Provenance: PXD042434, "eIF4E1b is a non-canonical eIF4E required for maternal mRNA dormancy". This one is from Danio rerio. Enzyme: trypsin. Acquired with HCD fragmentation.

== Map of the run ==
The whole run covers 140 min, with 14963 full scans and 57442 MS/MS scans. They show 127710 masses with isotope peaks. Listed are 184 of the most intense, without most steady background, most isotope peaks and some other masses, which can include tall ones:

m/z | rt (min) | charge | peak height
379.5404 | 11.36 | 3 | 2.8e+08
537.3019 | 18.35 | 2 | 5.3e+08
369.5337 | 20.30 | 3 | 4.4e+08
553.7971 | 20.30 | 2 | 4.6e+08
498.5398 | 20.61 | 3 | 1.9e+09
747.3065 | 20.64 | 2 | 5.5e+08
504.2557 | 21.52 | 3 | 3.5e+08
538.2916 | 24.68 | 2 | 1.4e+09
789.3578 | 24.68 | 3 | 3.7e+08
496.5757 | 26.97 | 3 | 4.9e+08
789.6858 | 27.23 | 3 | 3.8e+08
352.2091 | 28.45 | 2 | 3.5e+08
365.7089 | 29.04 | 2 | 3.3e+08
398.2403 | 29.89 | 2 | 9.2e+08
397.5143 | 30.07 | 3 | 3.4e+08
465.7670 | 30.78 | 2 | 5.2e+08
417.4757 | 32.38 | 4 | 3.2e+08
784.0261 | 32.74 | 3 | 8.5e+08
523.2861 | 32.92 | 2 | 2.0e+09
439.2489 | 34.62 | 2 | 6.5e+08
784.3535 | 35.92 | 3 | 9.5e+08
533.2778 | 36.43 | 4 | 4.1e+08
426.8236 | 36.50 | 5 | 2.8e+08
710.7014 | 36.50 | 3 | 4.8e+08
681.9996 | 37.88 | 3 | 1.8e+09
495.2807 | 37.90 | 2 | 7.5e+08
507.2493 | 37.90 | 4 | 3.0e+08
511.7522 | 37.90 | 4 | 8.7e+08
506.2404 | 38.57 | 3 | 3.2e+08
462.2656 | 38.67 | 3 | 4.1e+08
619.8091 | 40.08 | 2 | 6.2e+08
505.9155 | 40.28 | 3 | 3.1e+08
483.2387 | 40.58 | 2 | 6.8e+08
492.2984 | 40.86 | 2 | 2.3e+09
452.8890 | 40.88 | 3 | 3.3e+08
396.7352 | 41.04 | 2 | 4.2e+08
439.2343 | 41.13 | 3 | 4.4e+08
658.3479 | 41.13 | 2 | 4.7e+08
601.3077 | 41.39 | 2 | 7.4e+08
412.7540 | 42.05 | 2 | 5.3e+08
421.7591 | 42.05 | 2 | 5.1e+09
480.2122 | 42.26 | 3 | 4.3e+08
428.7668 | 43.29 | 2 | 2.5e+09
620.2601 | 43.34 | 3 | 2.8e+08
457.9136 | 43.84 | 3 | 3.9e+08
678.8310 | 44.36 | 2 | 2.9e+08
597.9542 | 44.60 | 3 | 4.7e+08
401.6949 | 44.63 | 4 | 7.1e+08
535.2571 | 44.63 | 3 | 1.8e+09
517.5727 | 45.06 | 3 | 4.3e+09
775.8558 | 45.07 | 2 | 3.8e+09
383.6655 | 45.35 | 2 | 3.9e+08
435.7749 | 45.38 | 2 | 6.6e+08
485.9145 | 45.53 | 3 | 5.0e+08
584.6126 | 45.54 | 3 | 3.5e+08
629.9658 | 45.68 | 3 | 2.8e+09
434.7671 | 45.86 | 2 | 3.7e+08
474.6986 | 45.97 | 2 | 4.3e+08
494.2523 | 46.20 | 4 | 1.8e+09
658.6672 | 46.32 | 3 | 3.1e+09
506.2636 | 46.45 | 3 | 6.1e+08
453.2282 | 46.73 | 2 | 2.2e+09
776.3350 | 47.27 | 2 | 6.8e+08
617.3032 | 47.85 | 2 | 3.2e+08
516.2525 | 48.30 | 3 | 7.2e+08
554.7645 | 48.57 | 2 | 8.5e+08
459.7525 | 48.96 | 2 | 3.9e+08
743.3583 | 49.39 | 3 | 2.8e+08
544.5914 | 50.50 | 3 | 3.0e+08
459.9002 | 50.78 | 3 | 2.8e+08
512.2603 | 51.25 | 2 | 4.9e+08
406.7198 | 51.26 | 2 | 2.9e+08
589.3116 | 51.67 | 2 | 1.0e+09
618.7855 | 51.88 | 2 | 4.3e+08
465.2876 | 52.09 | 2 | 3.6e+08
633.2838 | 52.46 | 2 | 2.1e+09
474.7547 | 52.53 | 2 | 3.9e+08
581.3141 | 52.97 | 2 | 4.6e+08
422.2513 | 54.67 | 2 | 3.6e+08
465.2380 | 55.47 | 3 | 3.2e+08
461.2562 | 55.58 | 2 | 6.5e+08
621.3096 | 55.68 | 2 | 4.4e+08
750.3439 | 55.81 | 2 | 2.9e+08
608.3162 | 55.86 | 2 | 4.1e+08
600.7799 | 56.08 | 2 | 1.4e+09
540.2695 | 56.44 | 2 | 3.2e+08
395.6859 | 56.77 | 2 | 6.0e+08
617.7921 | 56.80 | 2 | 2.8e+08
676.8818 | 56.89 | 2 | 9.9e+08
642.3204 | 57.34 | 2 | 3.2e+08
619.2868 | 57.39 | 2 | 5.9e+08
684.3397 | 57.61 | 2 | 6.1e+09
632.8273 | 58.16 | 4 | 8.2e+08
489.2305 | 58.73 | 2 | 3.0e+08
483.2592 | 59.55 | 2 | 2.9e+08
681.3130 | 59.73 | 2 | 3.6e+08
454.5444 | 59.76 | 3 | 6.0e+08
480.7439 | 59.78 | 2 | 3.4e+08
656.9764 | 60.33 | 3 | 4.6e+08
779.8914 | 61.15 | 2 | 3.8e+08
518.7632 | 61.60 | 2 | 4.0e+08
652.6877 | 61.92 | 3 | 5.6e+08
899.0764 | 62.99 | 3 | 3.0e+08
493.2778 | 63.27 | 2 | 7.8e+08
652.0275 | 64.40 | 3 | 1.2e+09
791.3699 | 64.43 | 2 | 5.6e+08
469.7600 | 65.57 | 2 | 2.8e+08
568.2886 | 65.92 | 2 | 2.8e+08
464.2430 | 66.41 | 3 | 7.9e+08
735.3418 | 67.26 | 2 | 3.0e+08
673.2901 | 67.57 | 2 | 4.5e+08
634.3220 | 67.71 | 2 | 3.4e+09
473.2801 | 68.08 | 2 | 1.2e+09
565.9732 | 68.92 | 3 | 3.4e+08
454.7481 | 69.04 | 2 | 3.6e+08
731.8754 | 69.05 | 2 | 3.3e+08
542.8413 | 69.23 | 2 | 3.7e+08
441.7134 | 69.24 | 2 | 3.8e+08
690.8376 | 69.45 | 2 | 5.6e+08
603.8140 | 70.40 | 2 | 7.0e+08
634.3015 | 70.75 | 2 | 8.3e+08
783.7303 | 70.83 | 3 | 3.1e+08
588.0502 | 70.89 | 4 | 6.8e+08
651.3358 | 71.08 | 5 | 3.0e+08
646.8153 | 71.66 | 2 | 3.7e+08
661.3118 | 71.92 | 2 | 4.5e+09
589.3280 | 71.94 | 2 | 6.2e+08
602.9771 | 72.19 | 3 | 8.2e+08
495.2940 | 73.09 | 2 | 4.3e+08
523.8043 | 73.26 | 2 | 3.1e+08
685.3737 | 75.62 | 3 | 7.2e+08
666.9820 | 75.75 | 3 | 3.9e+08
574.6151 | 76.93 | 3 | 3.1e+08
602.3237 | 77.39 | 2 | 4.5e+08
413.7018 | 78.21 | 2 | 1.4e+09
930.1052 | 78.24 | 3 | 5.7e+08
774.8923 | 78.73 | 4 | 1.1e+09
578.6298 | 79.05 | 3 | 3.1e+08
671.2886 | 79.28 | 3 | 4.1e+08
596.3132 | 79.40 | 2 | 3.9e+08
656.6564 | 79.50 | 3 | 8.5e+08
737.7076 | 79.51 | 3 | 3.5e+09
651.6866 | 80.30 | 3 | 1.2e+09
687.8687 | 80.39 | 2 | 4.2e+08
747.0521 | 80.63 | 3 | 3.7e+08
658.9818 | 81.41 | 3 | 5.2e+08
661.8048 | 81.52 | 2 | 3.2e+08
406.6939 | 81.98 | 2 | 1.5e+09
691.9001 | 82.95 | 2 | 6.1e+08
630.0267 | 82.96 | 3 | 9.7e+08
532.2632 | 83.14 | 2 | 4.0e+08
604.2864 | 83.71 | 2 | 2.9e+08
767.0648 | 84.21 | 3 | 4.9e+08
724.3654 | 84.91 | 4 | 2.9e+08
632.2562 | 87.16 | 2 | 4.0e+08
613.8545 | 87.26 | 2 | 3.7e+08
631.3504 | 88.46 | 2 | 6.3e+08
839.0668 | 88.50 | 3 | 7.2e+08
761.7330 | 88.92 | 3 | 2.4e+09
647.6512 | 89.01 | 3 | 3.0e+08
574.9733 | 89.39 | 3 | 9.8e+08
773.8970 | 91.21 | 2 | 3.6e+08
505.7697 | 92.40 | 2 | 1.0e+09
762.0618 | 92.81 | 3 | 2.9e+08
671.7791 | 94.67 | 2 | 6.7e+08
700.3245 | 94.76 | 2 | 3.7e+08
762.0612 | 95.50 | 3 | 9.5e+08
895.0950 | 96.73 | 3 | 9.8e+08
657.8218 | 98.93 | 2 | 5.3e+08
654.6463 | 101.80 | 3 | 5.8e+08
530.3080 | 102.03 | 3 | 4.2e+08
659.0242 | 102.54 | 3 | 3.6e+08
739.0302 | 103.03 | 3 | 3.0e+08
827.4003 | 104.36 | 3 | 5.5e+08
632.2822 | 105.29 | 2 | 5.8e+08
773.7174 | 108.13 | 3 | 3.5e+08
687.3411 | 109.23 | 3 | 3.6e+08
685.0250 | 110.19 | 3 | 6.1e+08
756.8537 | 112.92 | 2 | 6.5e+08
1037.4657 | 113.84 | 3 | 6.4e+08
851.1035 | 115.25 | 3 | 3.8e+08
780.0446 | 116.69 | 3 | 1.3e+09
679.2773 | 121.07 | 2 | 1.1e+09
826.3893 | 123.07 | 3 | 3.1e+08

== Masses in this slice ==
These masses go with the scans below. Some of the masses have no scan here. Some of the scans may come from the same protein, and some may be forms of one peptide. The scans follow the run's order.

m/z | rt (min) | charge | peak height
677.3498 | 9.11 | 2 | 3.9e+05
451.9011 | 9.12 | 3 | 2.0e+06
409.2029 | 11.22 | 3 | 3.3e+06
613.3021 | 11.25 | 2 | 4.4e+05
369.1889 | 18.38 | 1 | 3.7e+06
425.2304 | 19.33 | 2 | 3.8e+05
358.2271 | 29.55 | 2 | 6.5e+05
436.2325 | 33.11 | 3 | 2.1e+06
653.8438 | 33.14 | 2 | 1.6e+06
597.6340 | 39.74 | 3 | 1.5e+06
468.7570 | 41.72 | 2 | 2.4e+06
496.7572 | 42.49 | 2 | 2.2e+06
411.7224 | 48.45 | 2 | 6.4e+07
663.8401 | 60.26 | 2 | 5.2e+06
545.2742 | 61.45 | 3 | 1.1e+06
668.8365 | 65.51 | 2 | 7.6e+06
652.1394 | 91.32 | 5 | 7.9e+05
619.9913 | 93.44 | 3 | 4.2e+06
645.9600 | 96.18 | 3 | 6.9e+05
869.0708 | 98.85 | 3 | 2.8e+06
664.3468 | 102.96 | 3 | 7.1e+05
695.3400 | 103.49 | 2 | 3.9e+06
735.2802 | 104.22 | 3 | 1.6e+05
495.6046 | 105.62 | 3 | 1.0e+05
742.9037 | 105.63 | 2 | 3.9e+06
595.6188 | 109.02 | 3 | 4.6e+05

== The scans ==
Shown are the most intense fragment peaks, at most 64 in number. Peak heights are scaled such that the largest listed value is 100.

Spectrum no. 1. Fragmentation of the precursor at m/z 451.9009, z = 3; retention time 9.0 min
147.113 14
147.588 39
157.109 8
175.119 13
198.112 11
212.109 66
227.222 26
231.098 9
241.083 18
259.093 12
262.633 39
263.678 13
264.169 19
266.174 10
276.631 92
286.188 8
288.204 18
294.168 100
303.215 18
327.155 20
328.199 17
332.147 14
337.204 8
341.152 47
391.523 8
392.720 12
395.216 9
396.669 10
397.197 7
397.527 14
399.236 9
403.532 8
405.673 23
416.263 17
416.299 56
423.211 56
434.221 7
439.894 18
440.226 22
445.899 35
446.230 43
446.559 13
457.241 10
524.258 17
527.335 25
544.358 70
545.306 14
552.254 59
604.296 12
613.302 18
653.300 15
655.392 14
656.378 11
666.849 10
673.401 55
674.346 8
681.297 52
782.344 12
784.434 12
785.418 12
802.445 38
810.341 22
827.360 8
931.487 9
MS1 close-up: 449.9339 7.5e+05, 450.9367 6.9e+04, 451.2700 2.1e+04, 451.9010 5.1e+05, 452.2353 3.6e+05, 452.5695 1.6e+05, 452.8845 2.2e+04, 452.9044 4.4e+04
Best candidate: RHEEEEQLRK
Probability correct: 0.99
Matched peaks: 294.168: b2; 276.631: b4 2+; 544.358: y4; 212.109: b3 2+; 552.254: b4; 423.211: b3; 416.299: y3; 673.401: y5; 681.297: b5; 341.152: b5 2+; 446.230: p-NH3 3+; 147.588: b2 2+; 802.445: y6; 445.899: p-H2O 3+; 527.335: y4-NH3; 405.673: b6 2+; 810.341: b6; 264.169: y4-NH3 2+; 241.083: int EE-H2O; 303.215: y2; 328.199: y5-H2O 2+; 524.258: a4; 653.300: a5; 655.392: y5-H2O; 147.113: y1; 332.147: b5-H2O 2+; 784.434: y6-H2O; 259.093: int EE; 392.720: y6-H2O 2+; 604.296: b9 2+; 785.418: y6-NH3; 782.344: a6; 656.378: y5-NH3; 396.669: b6-H2O 2+; 266.174: a2; 457.241: y7-H2O 2+; 231.098: int EE-CO; 395.216: a3; 931.487: y7; 337.204: y5 2+; 286.188: y2-NH3

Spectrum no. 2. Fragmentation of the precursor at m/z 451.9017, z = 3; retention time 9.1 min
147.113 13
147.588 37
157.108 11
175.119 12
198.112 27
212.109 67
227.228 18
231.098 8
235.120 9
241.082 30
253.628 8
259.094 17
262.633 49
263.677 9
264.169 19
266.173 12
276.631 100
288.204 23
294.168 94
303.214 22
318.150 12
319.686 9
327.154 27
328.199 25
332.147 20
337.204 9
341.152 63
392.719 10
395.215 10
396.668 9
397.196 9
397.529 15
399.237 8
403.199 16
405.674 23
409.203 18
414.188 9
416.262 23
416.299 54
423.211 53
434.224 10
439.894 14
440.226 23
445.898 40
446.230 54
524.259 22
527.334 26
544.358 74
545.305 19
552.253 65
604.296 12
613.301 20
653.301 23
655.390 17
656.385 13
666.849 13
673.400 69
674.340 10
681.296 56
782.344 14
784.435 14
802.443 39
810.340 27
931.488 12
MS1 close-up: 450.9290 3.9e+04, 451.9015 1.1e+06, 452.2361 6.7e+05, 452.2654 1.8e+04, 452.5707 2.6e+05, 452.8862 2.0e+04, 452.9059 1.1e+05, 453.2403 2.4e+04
Same precursor as scan 1 and at about the same time. Shared peaks include that scan's y1, y2, y3, y4, y5, y5 2+, y6 and y7.
Best candidate: RHEEEEQLRK
Probability correct: 0.99
Matched peaks: 276.631: b4 2+; 294.168: b2; 544.358: y4; 673.400: y5; 212.109: b3 2+; 552.253: b4; 341.152: b5 2+; 681.296: b5; 416.299: y3; 446.230: p-NH3 3+; 423.211: b3; 445.898: p-H2O 3+; 802.443: y6; 147.588: b2 2+; 241.082: int EE-H2O; 810.340: b6; 527.334: y4-NH3; 328.199: y5-H2O 2+; 653.301: a5; 405.674: b6 2+; 524.259: a4; 303.214: y2; 332.147: b5-H2O 2+; 264.169: y4-NH3 2+; 655.390: y5-H2O; 259.094: int EE; 784.435: y6-H2O; 782.344: a6; 147.113: y1; 931.488: y7; 266.173: a2; 604.296: b9 2+; 392.719: y6-H2O 2+; 395.215: a3; 337.204: y5 2+; 396.668: b6-H2O 2+; 231.098: int EE-CO

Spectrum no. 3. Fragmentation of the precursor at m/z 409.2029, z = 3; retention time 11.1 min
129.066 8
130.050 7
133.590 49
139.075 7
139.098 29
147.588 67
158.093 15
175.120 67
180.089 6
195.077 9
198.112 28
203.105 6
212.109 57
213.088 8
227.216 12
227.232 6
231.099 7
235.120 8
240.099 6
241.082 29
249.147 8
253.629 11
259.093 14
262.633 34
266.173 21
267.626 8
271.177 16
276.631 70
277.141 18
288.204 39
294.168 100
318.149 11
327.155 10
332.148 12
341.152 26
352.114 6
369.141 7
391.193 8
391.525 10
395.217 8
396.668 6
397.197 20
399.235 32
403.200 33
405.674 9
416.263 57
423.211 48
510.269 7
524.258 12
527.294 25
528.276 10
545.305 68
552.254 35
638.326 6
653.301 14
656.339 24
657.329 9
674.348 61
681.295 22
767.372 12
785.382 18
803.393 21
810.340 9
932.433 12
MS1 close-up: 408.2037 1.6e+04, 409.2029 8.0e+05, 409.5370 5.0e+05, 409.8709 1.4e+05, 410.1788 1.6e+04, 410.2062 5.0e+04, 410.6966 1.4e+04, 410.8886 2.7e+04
Compared with scan 1, this peptide measures about 128.09 Da lighter. Shared peaks include scan 1's b3, b3 2+, b4, b4 2+, b5, b5 2+, b6 and b6 2+. Shifted by that mass: scan 1's y2 to 175.120 (y1 here), y3 to 288.204 (y2 here), y4 to 416.263 (y3 here), y5 to 545.305 (y4 here), y6 to 674.348 (y5 here).
Best candidate: RHEEEEQLR
Probability correct: 0.99
Matched peaks: 294.168: b2; 276.631: b4 2+; 545.305: y4; 175.120: y1; 147.588: b2 2+; 674.348: y5; 416.263: y3; 212.109: b3 2+; 423.211: b3; 288.204: y2; 552.254: b4; 403.200: p-H2O 3+; 399.235: y3-NH3; 241.082: int EE-H2O; 341.152: b5 2+; 527.294: y4-H2O; 656.339: y5-H2O; 681.295: b5; 803.393: y6; 266.173: a2; 785.382: y6-H2O; 277.141: b2-NH3; 271.177: y2-NH3; 158.093: y1-NH3; 259.093: int EE; 653.301: a5; 332.148: b5-H2O 2+; 524.258: a4; 932.433: y7; 528.276: y4-NH3; 810.340: b6; 405.674: b6 2+; 267.626: b4-H2O 2+; 395.217: a3; 139.075: b2-NH3 2+; 231.099: int EE-CO; 203.105: b3-H2O 2+; 396.668: b6-H2O 2+

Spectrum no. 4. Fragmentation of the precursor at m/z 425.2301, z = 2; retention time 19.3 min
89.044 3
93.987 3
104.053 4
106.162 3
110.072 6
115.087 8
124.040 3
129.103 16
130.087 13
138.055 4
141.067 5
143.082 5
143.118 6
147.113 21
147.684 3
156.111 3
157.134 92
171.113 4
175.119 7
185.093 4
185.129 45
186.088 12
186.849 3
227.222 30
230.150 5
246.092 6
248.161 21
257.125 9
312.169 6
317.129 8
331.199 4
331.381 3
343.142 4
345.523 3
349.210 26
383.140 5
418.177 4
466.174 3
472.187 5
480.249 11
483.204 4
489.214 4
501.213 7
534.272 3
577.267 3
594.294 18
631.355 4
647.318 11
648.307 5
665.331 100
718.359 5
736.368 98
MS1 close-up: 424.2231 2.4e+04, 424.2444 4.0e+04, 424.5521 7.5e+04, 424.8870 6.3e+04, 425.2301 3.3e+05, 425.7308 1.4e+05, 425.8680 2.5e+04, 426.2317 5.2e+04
Best candidate: LAANMTTK
Probability correct: 0.99
Matched peaks: 665.331: y6; 736.368: y7; 157.134: a2; 185.129: b2; 349.210: y3; 248.161: y2; 147.113: y1; 594.294: y5; 129.103: y1-H2O; 130.087: y1-NH3; 186.088: int AN; 480.249: y4; 647.318: y6-H2O; 257.125: int AAN; 115.087: int AA-CO; 317.129: int ANM; 246.092: int NM; 143.082: int AA; 718.359: y7-H2O; 648.307: y6-NH3; 230.150: y2-H2O; 418.177: int ANMT; 104.053: immonium M; 331.199: y3-H2O; 577.267: y5-NH3

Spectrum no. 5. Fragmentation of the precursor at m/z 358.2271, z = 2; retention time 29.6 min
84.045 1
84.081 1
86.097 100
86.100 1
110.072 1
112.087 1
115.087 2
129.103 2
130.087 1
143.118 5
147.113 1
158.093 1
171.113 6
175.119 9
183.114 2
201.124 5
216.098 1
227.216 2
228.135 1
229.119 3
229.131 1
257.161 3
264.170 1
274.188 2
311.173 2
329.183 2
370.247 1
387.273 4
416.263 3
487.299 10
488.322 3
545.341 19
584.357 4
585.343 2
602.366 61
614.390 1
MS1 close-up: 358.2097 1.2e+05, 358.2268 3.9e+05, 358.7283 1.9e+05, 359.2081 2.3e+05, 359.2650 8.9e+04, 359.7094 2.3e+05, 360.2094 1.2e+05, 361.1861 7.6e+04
Best candidate: LGGTLVR
Probability correct: 0.99
Matched peaks: 86.097: immonium L/I; 602.366: y6; 545.341: y5; 175.119: y1; 171.113: b2; 143.118: a2; 584.357: y6-H2O; 387.273: y3; 257.161: y2-NH3; 488.322: y4; 329.183: b4; 274.188: y2; 585.343: y6-NH3; 311.173: b4-H2O; 112.087: immonium R-NH3; 370.247: y3-NH3; 228.135: b3; 158.093: y1-NH3; 216.098: int GGT; 264.170: y5-H2O 2+

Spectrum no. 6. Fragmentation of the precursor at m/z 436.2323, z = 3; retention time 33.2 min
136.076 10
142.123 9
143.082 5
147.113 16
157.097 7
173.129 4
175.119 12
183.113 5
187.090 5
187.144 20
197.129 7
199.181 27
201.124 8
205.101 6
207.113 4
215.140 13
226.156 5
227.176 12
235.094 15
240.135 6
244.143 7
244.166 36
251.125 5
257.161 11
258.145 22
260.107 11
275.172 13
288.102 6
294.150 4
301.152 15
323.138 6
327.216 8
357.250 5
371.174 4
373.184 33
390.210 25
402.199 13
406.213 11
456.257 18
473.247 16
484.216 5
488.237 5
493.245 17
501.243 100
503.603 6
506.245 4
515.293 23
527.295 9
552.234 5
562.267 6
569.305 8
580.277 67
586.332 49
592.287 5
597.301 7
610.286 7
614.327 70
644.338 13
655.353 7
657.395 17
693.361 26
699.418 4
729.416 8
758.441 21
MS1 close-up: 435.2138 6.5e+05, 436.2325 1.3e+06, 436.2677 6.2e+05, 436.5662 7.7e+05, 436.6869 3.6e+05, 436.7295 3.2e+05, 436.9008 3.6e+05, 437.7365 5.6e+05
Best candidate: RSEQLLSSMQK
Probability correct: 0.99
Matched peaks: 501.243: b4; 614.327: b5; 580.277: y5; 586.332: a5; 373.184: b3; 199.181: int LL-CO; 693.361: y6; 258.145: y2-NH3; 493.245: y4; 147.113: y1; 473.247: a4; 275.172: y2; 227.176: int LL; 257.161: y2-H2O; 406.213: y3; 260.107: int MQ; 201.124: int LS; 597.301: b5-NH3; 244.143: b2; 562.267: y5-H2O; 251.125: b4 2+; 484.216: b4-NH3; 183.113: int LS-H2O; 173.129: int LS-CO

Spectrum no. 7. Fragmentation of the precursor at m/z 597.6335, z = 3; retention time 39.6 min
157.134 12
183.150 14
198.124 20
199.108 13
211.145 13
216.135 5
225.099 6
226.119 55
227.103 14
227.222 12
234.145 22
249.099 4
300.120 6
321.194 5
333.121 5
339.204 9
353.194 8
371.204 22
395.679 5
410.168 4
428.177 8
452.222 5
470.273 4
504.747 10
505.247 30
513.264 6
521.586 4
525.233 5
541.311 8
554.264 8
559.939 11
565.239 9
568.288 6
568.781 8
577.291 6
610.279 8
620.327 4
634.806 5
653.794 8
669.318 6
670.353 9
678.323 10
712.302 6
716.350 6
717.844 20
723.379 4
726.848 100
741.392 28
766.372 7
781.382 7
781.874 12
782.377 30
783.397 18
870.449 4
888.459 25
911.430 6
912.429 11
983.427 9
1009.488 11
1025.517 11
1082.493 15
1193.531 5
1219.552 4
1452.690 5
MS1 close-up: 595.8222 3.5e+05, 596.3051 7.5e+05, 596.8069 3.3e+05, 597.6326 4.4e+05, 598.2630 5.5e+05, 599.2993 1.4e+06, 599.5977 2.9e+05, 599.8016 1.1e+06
Best candidate: LPQPSDQHFAEAVHSK
Probability correct: 0.99
Matched peaks: 726.848: y13 2+; 226.119: int PQ; 741.392: y7; 888.459: y8; 234.145: y2; 371.204: y3; 198.124: int PQ-CO; 717.844: y13-H2O 2+; 183.150: a2; 211.145: b2; 781.874: y14-H2O 2+; 1025.517: y9; 559.939: y15 3+; 504.747: y9-NH3 2+; 678.323: y12 2+; 670.353: y6; 565.239: int PSDQH; 339.204: b3; 428.177: int QPSD; 568.781: y10-NH3 2+; 353.194: y3-H2O; 541.311: y5; 766.372: b7; 568.288: y10-H2O 2+; 513.264: y9 2+; 669.318: y12-H2O 2+; 225.099: int HS; 300.120: int PSD; 712.302: int PSDQHF; 577.291: y10 2+; 634.806: y11 2+; 525.233: int PQPSD; 321.194: b3-H2O; 1452.690: y13; 216.135: y2-H2O; 452.222: b8 2+; 723.379: y7-H2O; 470.273: y4; 870.449: y8-H2O

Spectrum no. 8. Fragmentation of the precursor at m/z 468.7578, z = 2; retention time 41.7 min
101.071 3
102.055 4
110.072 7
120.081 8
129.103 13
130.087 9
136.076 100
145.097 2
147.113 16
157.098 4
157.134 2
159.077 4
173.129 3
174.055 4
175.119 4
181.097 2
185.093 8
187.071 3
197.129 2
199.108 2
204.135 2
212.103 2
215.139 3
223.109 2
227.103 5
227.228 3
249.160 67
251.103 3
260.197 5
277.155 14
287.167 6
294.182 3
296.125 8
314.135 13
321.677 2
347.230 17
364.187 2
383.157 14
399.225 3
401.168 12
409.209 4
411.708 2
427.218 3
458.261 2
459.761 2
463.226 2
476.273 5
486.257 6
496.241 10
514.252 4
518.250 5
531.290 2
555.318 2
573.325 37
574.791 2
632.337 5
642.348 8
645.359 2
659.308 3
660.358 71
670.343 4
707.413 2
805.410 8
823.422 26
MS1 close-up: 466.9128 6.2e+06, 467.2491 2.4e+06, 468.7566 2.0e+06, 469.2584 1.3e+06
Best candidate: LYSPESIK
Probability correct: 0.99
Matched peaks: 136.076: immonium Y; 660.358: y6; 249.160: a2; 573.325: y5; 823.422: y7; 347.230: y3; 147.113: y1; 277.155: b2; 314.135: int SPE; 129.103: y1-H2O; 401.168: int SPES; 130.087: y1-NH3; 805.410: y7-H2O; 642.348: y6-H2O; 296.125: int SPE-H2O; 185.093: int SP; 287.167: y5 2+; 227.103: int PE; 260.197: y2; 476.273: y4; 157.098: int SP-CO; 102.055: immonium E; 251.103: int YS; 659.308: b6-H2O; 427.218: int PESI; 321.677: y6-H2O 2+; 199.108: int PE-CO; 458.261: y4-H2O; 555.318: y5-H2O; 223.109: int YS-CO; 364.187: b3

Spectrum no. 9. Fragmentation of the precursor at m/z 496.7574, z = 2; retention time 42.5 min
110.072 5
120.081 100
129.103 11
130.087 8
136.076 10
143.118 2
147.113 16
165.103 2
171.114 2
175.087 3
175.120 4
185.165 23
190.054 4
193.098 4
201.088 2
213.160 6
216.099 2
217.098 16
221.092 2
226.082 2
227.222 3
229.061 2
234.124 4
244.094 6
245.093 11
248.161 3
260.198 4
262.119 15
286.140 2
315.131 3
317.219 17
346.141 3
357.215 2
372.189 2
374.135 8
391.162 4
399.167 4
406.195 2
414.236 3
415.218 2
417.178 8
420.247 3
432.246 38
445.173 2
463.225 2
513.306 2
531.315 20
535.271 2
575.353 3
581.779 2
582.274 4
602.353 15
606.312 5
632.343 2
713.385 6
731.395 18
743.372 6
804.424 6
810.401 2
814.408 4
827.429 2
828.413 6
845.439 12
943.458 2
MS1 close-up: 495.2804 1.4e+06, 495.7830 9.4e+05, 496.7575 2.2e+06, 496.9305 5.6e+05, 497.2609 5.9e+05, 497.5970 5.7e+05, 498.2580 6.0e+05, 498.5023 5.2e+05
Best candidate: FNEAVN[Deamidated]GLK
Probability correct: 0.99
Matched peaks: 120.081: immonium F; 432.246: y4; 531.315: y5; 731.395: y7; 317.219: y3; 147.113: y1; 602.353: y6; 262.119: b2; 845.439: y8; 129.103: y1-H2O; 245.093: b2-NH3; 130.087: y1-NH3; 374.135: b3-NH3; 828.413: y8-NH3; 244.094: int NE; 713.385: y7-H2O; 260.198: y2; 234.124: a2; 391.162: b3; 315.131: int NEA; 414.236: y4-H2O; 415.218: y4-NH3; 445.173: b4-NH3; 171.114: int AV; 286.140: int AVN[Deamidated]; 216.099: int NE-CO; 143.118: int AV-CO; 226.082: int NE-H2O; 201.088: int EA; 827.429: y8-H2O

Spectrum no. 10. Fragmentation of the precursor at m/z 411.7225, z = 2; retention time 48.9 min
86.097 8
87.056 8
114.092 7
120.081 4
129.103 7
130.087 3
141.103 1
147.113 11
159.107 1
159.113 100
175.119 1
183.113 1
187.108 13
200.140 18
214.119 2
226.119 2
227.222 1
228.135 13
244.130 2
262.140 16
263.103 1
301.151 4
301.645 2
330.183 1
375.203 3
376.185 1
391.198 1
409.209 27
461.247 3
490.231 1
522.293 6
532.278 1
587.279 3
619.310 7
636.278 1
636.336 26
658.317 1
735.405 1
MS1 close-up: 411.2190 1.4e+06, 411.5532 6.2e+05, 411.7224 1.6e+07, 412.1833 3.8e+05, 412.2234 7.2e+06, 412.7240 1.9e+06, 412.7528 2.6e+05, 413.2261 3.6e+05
Best candidate: QVVSFDK
Probability correct: 0.35
Could also be: KDIFGDK, probability 0.05
Matched peaks (first sequence): 409.209: y3; 200.140: a2; 262.140: y2; 228.135: b2; 147.113: y1; 129.103: y1-H2O; 120.081: immonium F; 130.087: y1-NH3; 244.130: y2-H2O; 391.198: y3-H2O; 658.317: b6-H2O

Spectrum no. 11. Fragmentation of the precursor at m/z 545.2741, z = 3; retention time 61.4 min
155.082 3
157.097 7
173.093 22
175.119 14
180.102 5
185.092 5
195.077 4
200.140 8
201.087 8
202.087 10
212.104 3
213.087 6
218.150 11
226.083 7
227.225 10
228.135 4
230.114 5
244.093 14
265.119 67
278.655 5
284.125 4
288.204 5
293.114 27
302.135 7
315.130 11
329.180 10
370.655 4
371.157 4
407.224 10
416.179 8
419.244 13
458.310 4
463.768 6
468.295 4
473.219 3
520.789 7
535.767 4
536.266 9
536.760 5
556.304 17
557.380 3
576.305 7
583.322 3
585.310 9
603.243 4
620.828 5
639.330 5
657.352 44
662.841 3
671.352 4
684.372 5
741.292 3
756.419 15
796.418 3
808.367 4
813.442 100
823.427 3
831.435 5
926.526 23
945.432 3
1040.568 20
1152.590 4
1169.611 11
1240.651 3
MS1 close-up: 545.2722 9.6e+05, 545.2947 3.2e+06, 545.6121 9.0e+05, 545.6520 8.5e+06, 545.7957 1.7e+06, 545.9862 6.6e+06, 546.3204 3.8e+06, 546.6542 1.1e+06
Best candidate: YETAENLGVTHMLR
Probability correct: 0.99
Matched peaks: 813.442: y7; 265.119: a2; 657.352: y5; 293.114: b2; 926.526: y8; 173.093: int TA; 1040.568: y9; 556.304: y4; 756.419: y6; 175.119: y1; 244.093: int EN; 419.244: y3; 315.130: int AEN; 1169.611: y10; 407.224: y7 2+; 329.180: y5 2+; 585.310: y10 2+; 200.140: int NL-CO; 201.087: int AE; 416.179: int TAEN; 302.135: int ETA; 157.097: int GV; 226.083: int EN-H2O; 576.305: y10-H2O 2+; 520.789: y9 2+; 463.768: y8 2+; 278.655: y4 2+; 288.204: y2; 620.828: y11 2+; 228.135: int NL; 671.352: y12 2+; 284.125: int ETA-H2O; 1152.590: y10-NH3; 796.418: y7-NH3; 1240.651: y11; 662.841: y12-NH3 2+; 155.082: int TA-H2O

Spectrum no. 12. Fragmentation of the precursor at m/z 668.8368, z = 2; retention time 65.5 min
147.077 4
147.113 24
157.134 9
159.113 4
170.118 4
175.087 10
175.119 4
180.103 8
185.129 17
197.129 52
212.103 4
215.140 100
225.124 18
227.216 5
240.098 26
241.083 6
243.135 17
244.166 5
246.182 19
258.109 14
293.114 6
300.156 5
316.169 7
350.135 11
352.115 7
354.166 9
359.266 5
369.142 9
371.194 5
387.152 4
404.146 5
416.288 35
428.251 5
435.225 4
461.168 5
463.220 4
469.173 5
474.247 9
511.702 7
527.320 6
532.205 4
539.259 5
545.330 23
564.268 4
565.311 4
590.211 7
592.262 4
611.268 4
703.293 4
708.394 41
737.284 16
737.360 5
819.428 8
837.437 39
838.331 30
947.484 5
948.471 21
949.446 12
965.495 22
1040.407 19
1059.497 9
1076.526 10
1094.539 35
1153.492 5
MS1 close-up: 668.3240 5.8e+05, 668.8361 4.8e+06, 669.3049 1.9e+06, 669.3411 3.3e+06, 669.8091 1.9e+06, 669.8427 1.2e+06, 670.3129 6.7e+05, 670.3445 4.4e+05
Best candidate: EIEQEYEGLVK
Probability correct: 0.99
Matched peaks: 215.140: a2; 708.394: y6; 837.437: y7; 1094.539: y9; 416.288: y4; 240.098: int EQ-H2O; 147.113: y1; 545.330: y5; 965.495: y8; 948.471: y8-NH3; 246.182: y2; 225.124: b2-H2O; 243.135: b2; 258.109: int EQ; 350.135: int YEG; 1076.526: y9-H2O; 354.166: b3-H2O; 474.247: y8-H2O 2+; 369.142: int EQE-H2O; 819.428: y7-H2O; 527.320: y5-H2O; 293.114: int EY; 947.484: y8-H2O; 359.266: y3; 300.156: int EGL; 371.194: int IEQ; 539.259: y9-NH3 2+; 463.220: int YEGL; 611.268: b5-H2O; 387.152: int EQE

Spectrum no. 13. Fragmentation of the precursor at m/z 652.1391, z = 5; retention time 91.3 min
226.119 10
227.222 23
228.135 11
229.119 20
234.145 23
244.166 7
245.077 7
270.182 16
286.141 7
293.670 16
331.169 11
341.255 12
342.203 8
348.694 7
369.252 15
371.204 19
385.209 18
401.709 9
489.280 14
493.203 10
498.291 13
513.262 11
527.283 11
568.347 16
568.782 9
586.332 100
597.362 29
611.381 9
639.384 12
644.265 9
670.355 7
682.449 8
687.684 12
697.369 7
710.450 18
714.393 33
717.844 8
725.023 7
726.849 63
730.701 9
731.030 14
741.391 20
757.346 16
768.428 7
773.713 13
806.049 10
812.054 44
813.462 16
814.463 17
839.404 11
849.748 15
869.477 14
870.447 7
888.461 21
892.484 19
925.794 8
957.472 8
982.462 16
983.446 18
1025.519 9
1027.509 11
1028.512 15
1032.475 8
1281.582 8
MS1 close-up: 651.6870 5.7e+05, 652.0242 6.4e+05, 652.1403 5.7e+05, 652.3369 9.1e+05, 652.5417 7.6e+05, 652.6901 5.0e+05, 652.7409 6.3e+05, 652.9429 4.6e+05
Relative to scan 7, this peptide measures about 1465.78 Da heavier. Shared peaks include that scan's y2, y3, y6, y7, y8, y9, y9 2+ and y13 2+.
Best candidate: LVGVLDILDEENRLPQPSDQHFAEAVHSK
Probability correct: 0.99
Matched peaks: 726.849: y13 2+; 812.054: y21 3+; 597.362: b6; 234.145: y2; 888.461: y8; 741.391: y7; 371.204: y3; 385.209: int GVLD; 710.450: b7; 270.182: b3; 849.748: y22 3+; 369.252: b4; 731.030: y19 3+ isotope; 773.713: y20 3+; 341.255: a4; 687.684: y18 3+; 513.262: y9 2+; 839.404: y15 2+; 1025.519: y9; 730.701: y19 3+; 568.782: y10-NH3 2+; 342.203: int LDI; 682.449: a7; 717.844: y13-H2O 2+; 925.794: y24 3+; 870.447: y8-H2O; 670.355: y6

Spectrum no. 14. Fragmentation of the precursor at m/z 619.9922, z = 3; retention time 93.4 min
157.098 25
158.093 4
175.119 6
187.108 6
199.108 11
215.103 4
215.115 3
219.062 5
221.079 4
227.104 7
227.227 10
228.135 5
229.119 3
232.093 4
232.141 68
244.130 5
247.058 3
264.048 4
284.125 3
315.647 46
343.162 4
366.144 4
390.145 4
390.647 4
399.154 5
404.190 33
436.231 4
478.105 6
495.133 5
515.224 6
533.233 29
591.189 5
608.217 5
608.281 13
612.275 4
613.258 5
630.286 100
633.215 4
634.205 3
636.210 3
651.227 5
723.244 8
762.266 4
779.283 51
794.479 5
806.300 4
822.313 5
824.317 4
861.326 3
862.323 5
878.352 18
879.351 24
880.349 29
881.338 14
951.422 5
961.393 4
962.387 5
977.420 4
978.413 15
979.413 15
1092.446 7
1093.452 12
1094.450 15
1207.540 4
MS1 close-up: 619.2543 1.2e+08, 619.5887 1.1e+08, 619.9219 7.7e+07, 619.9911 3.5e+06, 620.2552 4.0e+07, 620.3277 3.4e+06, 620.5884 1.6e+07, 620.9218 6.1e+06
Best candidate: VGALKDPLLDDLGDFNR
Probability correct: 0.65
Matched peaks: 157.098: b2; 608.281: y5; 175.119: y1; 794.479: b8; 951.422: y8; 228.135: b3; 158.093: y1-NH3; 436.231: y3

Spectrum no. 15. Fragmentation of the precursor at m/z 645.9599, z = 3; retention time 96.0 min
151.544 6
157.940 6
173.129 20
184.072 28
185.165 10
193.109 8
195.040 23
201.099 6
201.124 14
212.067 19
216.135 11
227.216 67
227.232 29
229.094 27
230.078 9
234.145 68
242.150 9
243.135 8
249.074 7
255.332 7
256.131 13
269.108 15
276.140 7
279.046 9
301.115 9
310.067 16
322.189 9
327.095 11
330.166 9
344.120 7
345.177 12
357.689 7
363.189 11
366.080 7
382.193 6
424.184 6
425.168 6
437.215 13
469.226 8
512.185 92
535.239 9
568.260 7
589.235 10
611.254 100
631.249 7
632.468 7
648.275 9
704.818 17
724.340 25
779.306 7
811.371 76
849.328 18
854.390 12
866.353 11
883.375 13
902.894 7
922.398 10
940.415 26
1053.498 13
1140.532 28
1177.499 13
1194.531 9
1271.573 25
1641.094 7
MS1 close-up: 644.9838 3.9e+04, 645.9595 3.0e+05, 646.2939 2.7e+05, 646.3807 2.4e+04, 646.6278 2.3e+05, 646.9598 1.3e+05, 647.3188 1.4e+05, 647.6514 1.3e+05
Best candidate: NNDALHMSLESLVC[+45.9877]ESK
Probability correct: 0.90
Matched peaks: 611.254: y5; 512.185: y4; 811.371: y7; 234.145: y2; 1140.532: y10; 229.094: b2; 940.415: y8; 1271.573: y11; 724.340: y6; 173.129: int SL-CO; 212.067: b2-NH3; 704.818: y12 2+; 269.108: int HM; 201.124: int SL; 437.215: int DALH; 883.375: b8; 1053.498: y9; 854.390: y15 2+; 345.177: y3-H2O; 866.353: b8-NH3; 216.135: y2-H2O; 363.189: y3; 327.095: b3-NH3; 922.398: y8-H2O; 322.189: int ALH; 301.115: int NDA; 230.078: int ND; 648.275: b6-NH3; 279.046: int C[+45.9877]E; 330.166: int SLE; 1194.531: b11-H2O; 469.226: int LHMS; 243.135: int LE; 344.120: b3; 366.080: int C[+45.9877]ES; 249.074: int VC[+45.9877]; 902.894: y16-NH3 2+; 382.193: int LHM; 201.099: a2

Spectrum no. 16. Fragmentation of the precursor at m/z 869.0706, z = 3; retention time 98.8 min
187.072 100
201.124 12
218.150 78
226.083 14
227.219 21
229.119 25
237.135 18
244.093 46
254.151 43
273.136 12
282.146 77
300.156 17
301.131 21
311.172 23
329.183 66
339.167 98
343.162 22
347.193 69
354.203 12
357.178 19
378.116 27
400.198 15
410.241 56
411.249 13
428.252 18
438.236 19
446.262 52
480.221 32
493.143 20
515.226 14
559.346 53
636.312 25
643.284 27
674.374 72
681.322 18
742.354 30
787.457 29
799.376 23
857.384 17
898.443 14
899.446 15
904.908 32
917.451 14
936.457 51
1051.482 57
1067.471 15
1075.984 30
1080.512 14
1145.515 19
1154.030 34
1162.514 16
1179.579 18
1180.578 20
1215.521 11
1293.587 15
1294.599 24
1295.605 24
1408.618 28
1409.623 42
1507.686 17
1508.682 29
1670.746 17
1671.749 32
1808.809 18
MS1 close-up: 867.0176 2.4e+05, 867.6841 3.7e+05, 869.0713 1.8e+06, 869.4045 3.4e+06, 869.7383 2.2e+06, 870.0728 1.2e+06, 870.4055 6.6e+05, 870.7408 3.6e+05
Best candidate: EGLGVNEVHYVDNQDC[+45.9877]IDLVEAK
Probability correct: 0.90
Matched peaks: 187.072: b2; 339.167: b4-H2O; 218.150: y2; 282.146: b3-H2O; 674.374: y6; 347.193: y3; 329.183: y3-H2O; 1051.482: y9; 559.346: y5; 446.262: y4; 936.457: y8; 244.093: int NE; 1409.623: y12 isotope; 1671.749: y14 isotope; 480.221: int NEVH; 1508.682: y13 isotope; 787.457: y7; 1408.618: y12; 378.116: int DC[+45.9877]I; 229.119: int EV; 1295.605: b12-NH3; 1294.599: b12-H2O; 343.162: int VNE; 301.131: int HY; 493.143: int DC[+45.9877]ID; 1180.578: b11-H2O isotope; 357.178: b4; 438.236: b5-H2O; 1179.579: b11-H2O; 237.135: int VH; 681.322: b7-H2O; 428.252: y4-H2O; 300.156: b3; 1507.686: y13; 1670.746: y14; 1162.514: y10-NH3; 1293.587: y11; 400.198: int VHY; 1080.512: b10-H2O; 515.226: int HYVD; 917.451: b9-H2O; 226.083: int NE-H2O; 201.124: y2-NH3; 273.136: int HY-CO

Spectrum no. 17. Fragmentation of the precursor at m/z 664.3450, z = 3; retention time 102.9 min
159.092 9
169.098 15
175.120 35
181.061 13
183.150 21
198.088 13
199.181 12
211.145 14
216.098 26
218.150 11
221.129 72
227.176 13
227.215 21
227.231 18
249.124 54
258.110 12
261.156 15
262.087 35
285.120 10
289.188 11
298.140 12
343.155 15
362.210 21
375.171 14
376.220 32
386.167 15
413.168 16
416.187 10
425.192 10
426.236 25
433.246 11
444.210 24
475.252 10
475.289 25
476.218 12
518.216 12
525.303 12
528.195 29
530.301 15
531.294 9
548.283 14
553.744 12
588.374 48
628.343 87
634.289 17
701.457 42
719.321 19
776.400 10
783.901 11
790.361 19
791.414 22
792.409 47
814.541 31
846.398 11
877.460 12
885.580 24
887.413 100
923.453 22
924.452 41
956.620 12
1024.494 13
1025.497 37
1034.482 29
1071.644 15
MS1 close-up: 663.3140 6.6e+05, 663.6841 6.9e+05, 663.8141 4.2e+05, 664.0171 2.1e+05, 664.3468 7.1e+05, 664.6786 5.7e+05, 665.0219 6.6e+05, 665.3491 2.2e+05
Best candidate: TFLAPISQVFPAEDDVNK
Probability correct: 0.99
Matched peaks: 887.413: y8; 221.129: a2; 249.124: b2; 1034.482: y9; 528.195: int PAEDD; 426.236: int PISQ; 444.210: y8 2+; 362.210: b3; 790.361: y7; 719.321: y6; 413.168: int PAED; 261.156: y2; 530.301: b5; 525.303: int PISQV; 298.140: int PAE; 433.246: b4; 475.252: y4
Apparently also in the isolation window: NM[Oxidation]ITGTSQADAALLIVSAAK, charge 3, m/z 664.35; its peaks: 218.150: y2; 262.087: b2; 289.188: y3; 375.171: b3; 376.220: y4; 475.289: y5; 476.218: b4; 588.374: y6; 634.289: b6; 701.457: y7; 814.541: y8; 885.580: y9; 956.620: y10; 1071.644: y11

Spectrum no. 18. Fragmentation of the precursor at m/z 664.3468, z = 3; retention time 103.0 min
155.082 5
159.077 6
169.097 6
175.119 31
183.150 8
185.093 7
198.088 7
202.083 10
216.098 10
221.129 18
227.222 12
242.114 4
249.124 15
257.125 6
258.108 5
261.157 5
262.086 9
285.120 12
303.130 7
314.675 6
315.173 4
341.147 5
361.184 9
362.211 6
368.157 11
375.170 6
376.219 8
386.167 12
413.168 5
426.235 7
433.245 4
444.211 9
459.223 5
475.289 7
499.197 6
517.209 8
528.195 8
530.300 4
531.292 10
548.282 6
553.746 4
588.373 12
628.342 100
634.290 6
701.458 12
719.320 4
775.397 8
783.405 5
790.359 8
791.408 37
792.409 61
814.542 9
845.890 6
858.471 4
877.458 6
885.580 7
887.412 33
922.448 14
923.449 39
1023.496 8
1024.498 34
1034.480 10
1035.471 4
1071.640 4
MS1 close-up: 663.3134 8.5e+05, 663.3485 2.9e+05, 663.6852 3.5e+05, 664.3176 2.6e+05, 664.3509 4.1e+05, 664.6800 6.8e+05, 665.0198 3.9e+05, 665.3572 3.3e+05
The same precursor as scan 17 and at about the same time. The peaks in common include scan 17's b4, b5, y2, y6, y7, y8, y8 2+ and y9.
Best candidate: TFLAPISQVFPAEDDVNK
Probability correct: 0.99
Matched peaks: 887.412: y8; 221.129: a2; 249.124: b2; 1034.480: y9; 444.211: y8 2+; 790.359: y7; 362.211: b3; 261.157: y2; 530.300: b5; 858.471: b8; 719.320: y6; 433.245: b4
Apparently also in the isolation window: NM[Oxidation]ITGTSQADAALLIVSAAK, charge 3, m/z 664.35; its peaks: 262.086: b2; 375.170: b3; 376.219: y4; 475.289: y5; 588.373: y6; 634.290: b6; 701.458: y7; 814.542: y8; 885.580: y9; 1071.640: y11

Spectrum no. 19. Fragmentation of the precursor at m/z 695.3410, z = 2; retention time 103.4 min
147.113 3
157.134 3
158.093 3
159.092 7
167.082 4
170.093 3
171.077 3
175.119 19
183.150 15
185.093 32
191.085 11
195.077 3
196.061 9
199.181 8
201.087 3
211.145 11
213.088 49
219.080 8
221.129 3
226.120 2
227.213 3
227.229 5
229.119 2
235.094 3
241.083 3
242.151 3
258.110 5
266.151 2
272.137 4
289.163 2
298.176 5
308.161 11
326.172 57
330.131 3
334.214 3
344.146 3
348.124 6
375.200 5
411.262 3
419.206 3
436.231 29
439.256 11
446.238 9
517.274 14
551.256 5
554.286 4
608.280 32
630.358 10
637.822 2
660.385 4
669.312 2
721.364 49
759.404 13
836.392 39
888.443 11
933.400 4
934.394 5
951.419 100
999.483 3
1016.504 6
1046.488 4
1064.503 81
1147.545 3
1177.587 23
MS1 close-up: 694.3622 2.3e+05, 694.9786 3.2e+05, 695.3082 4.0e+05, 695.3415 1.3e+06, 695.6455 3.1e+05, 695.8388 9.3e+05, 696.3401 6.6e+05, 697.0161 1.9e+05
Best candidate: DPLLDDLGDFNR
Probability correct: 0.99
Matched peaks: 951.419: y8; 1064.503: y9; 326.172: b3; 721.364: y6; 213.088: b2; 836.392: y7; 608.280: y5; 185.093: a2; 436.231: y3; 1177.587: y10; 175.119: y1; 183.150: int PL-CO; 211.145: int PL; 439.256: b4; 308.161: b3-H2O; 934.394: y8-NH3; 298.176: a3; 551.256: y4; 272.137: y2-NH3; 554.286: b5; 1046.488: y9-H2O; 933.400: y8-H2O; 344.146: int LDD; 195.077: b2-H2O; 158.093: y1-NH3; 419.206: y3-NH3; 411.262: a4; 637.822: y11 2+; 229.119: int LD; 289.163: y2; 669.312: b6
Apparently also in the isolation window: SM[Oxidation]EAEMIQMQEELAAAER, charge 3, m/z 694.98; its peaks: 375.200: y3; 446.238: y4; 517.274: y5; 630.358: y6; 759.404: y7; 888.443: y8; 1016.504: y9; 1147.545: y10

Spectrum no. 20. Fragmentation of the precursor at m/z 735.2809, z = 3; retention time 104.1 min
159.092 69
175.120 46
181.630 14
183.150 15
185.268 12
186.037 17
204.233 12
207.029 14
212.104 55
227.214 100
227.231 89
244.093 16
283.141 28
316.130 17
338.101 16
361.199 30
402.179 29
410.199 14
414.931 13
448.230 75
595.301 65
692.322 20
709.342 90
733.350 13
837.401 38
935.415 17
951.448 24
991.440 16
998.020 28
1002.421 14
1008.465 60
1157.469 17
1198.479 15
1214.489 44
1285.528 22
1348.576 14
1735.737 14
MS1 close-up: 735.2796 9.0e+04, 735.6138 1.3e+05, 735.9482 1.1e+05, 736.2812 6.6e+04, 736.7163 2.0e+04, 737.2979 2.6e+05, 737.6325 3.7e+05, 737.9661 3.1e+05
Best candidate: AGDWEC[+45.9877]PNAGC[+45.9877]GNQNFSWR
Probability correct: 0.90
Matched peaks: 709.342: y5; 448.230: y3; 159.092: immonium W; 595.301: y4; 1008.465: y8; 212.104: int PN; 175.120: y1; 1214.489: y10; 837.401: y6; 361.199: y2; 283.141: int PNA; 951.448: y7; 1285.528: y11; 692.322: y5-NH3; 316.130: int WE; 1157.469: y9; 991.440: y8-NH3; 244.093: b3; 410.199: y6-H2O 2+

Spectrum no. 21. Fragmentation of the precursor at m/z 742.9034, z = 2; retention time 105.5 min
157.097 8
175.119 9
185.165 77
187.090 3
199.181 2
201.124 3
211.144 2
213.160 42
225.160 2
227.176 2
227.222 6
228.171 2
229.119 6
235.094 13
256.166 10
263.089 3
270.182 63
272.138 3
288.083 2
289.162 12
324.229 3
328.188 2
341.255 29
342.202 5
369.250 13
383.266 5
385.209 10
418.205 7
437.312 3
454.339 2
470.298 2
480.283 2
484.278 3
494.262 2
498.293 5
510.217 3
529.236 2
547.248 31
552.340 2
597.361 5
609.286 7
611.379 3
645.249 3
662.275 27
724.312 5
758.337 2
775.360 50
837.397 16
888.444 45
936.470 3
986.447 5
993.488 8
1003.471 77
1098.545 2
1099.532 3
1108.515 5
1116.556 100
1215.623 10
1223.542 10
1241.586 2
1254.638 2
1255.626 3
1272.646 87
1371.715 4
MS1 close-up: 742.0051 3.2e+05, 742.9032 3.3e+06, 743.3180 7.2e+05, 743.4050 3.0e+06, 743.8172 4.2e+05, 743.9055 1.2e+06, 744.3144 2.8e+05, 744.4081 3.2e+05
Relative to scan 13, the neutral mass is about 1771.87 Da lighter. Recurring here: that scan's b3, b4 and b6.
Best candidate: LVGVLDILDEENR
Probability correct: 0.99
Matched peaks: 1116.556: y9; 1272.646: y11; 185.165: a2; 1003.471: y8; 270.182: b3; 775.360: y6; 888.444: y7; 213.160: b2; 547.248: y4; 341.255: a4; 662.275: y5; 369.250: b4; 289.162: y2; 256.166: int VGV; 1215.623: y10; 385.209: int GVLD; 175.119: y1; 157.097: int VG; 418.205: y3; 229.119: int LD; 986.447: y8-NH3; 597.361: b6; 342.202: int LDI; 1371.715: y12; 1099.532: y9-NH3; 201.124: int LD-CO; 272.138: y2-NH3; 645.249: y5-NH3; 1255.626: y11-NH3; 1098.545: y9-H2O; 227.176: int IL; 328.188: int VLD; 758.337: y6-NH3; 529.236: y4-H2O; 199.181: int IL-CO; 1254.638: y11-H2O

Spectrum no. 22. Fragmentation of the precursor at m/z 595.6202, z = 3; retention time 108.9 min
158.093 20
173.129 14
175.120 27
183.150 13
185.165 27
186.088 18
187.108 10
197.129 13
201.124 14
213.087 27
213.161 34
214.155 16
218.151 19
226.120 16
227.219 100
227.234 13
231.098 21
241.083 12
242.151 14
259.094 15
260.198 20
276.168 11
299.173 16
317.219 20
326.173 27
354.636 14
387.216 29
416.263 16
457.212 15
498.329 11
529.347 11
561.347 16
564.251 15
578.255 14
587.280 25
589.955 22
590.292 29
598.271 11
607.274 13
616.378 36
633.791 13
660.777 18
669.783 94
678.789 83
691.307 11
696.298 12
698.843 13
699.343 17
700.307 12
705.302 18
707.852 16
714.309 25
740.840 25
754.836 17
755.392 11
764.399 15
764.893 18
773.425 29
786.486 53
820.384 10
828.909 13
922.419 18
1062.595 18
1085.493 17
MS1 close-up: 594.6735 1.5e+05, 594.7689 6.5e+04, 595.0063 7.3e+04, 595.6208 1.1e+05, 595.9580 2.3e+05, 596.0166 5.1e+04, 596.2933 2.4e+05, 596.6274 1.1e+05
Best candidate: NALSNSLYC[+45.9877]PDIMLGK
Probability correct: 0.90
Matched peaks: 773.425: y7; 387.216: y7 2+; 587.280: b6; 158.093: a2; 317.219: y3; 186.088: b2; 922.419: y8; 1085.493: y9; 299.173: b3; 561.347: y5; 187.108: y2-NH3
Apparently also in the isolation window: VLVVSPQFEGLSLLQR, charge 3, m/z 595.68; its peaks: 175.120: y1; 213.161: b2; 416.263: y3; 498.329: b5; 529.347: y4; 616.378: y5; 786.486: y7; 1062.595: y9

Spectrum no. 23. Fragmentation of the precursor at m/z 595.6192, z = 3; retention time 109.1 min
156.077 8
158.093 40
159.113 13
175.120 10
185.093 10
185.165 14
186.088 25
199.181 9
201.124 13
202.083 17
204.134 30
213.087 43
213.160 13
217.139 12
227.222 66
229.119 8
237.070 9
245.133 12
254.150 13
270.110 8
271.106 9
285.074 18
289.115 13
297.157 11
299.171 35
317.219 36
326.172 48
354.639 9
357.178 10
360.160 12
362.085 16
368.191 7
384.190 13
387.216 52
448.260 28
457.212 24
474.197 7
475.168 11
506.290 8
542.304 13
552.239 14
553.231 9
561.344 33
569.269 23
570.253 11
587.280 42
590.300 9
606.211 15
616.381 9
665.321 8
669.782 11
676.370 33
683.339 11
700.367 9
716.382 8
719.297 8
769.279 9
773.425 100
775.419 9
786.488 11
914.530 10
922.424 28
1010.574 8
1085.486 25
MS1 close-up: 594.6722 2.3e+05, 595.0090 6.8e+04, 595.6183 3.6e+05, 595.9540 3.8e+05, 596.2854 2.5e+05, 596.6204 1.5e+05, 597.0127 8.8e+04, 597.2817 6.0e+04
Same precursor as scan 22 and at about the same time. Shared peaks include scan 22's b3, b6, y3, y5, y7, y7 2+, y8 and y9.
Best candidate: NALSNSLYC[+45.9877]PDIMLGK
Probability correct: 0.90
Matched peaks: 773.425: y7; 387.216: y7 2+; 326.172: int PDI; 213.087: int PD; 587.280: b6; 158.093: a2; 317.219: y3; 299.171: b3; 561.344: y5; 676.370: y6; 204.134: y2; 448.260: y4; 922.424: y8; 186.088: b2; 1085.486: y9; 457.212: int PDIM; 569.269: b6-H2O; 202.083: int SN; 362.085: int C[+45.9877]PD; 289.115: int SNS; 201.124: int LS; 159.113: y3 2+; 245.133: int IM; 217.139: int IM-CO; 360.160: int DIM; 570.253: b6-NH3; 475.168: int C[+45.9877]PDI; 683.339: b7-NH3; 185.093: int PD-CO; 271.106: int SNS-H2O; 700.367: b7; 229.119: int DI; 368.191: b4-H2O

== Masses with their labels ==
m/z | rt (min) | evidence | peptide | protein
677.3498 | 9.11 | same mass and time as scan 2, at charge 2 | RHEEEEQLRK | myo6b
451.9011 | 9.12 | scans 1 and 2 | RHEEEEQLRK | myo6b
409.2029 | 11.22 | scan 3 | RHEEEEQLR | myo6b
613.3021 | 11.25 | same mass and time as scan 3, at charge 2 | RHEEEEQLR | myo6b
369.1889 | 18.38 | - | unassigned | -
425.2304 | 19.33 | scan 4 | LAANMTTK | uqcrc2a
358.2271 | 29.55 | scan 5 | LGGTLVR | parvaa
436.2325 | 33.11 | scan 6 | RSEQLLSSMQK | myo6b
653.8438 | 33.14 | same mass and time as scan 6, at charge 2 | RSEQLLSSMQK | myo6b
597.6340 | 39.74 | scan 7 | LPQPSDQHFAEAVHSK | myo6b
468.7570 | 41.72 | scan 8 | LYSPESIK | myo6b
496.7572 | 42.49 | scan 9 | FNEAVN[Deamidated]GLK | myo6b
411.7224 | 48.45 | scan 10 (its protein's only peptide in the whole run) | QVVSFDK (only a guess) | tbx15, if the peptide is right (rests on one peptide)
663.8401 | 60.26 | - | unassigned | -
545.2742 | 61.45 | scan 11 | YETAENLGVTHMLR | uqcrc2a
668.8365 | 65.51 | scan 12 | EIEQEYEGLVK | myo6b
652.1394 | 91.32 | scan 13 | LVGVLDILDEENRLPQPSDQHFAEAVHSK | myo6b
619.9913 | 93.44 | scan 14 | VGALKDPLLDDLGDFNR (uncertain) | myo6b, if the peptide is right
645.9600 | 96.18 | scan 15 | NNDALHMSLESLVC[+45.9877]ESK | myo6b
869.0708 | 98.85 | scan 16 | EGLGVNEVHYVDNQDC[+45.9877]IDLVEAK | myo6b
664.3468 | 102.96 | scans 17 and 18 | TFLAPISQVFPAEDDVNK | myo6b
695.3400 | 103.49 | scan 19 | DPLLDDLGDFNR | myo6b
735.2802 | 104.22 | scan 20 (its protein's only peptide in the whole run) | AGDWEC[+45.9877]PNAGC[+45.9877]GNQNFSWR | Uncharacterized protein isoform X1 (A0AC58IV78) (rests on one peptide)
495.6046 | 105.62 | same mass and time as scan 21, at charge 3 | LVGVLDILDEENR | myo6b
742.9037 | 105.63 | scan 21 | LVGVLDILDEENR | myo6b
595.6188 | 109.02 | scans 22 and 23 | NALSNSLYC[+45.9877]PDIMLGK | uqcrc2a

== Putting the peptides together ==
- Scans 1, 2, 3, 6, 7, 8, 9, 12, 13, 15, 16, 17, 18, 19 and 21: 13 peptides of Unconventional myosin-VI (myo6b, A0A8M1N1X8). These scans cover residues 40-57, 106-113, 311-322, 502-553, 600-616, 855-863, 896-917 and 941-950 of its 1267 residues. Scan 14 may belong here too.
- Scans 4, 11, 22 and 23: 3 peptides of Ubiquinol-cytochrome c reductase core protein 2a (uqcrc2a, F1QJE0). These scans cover residues 78-99 and 191-206 of its 460 residues.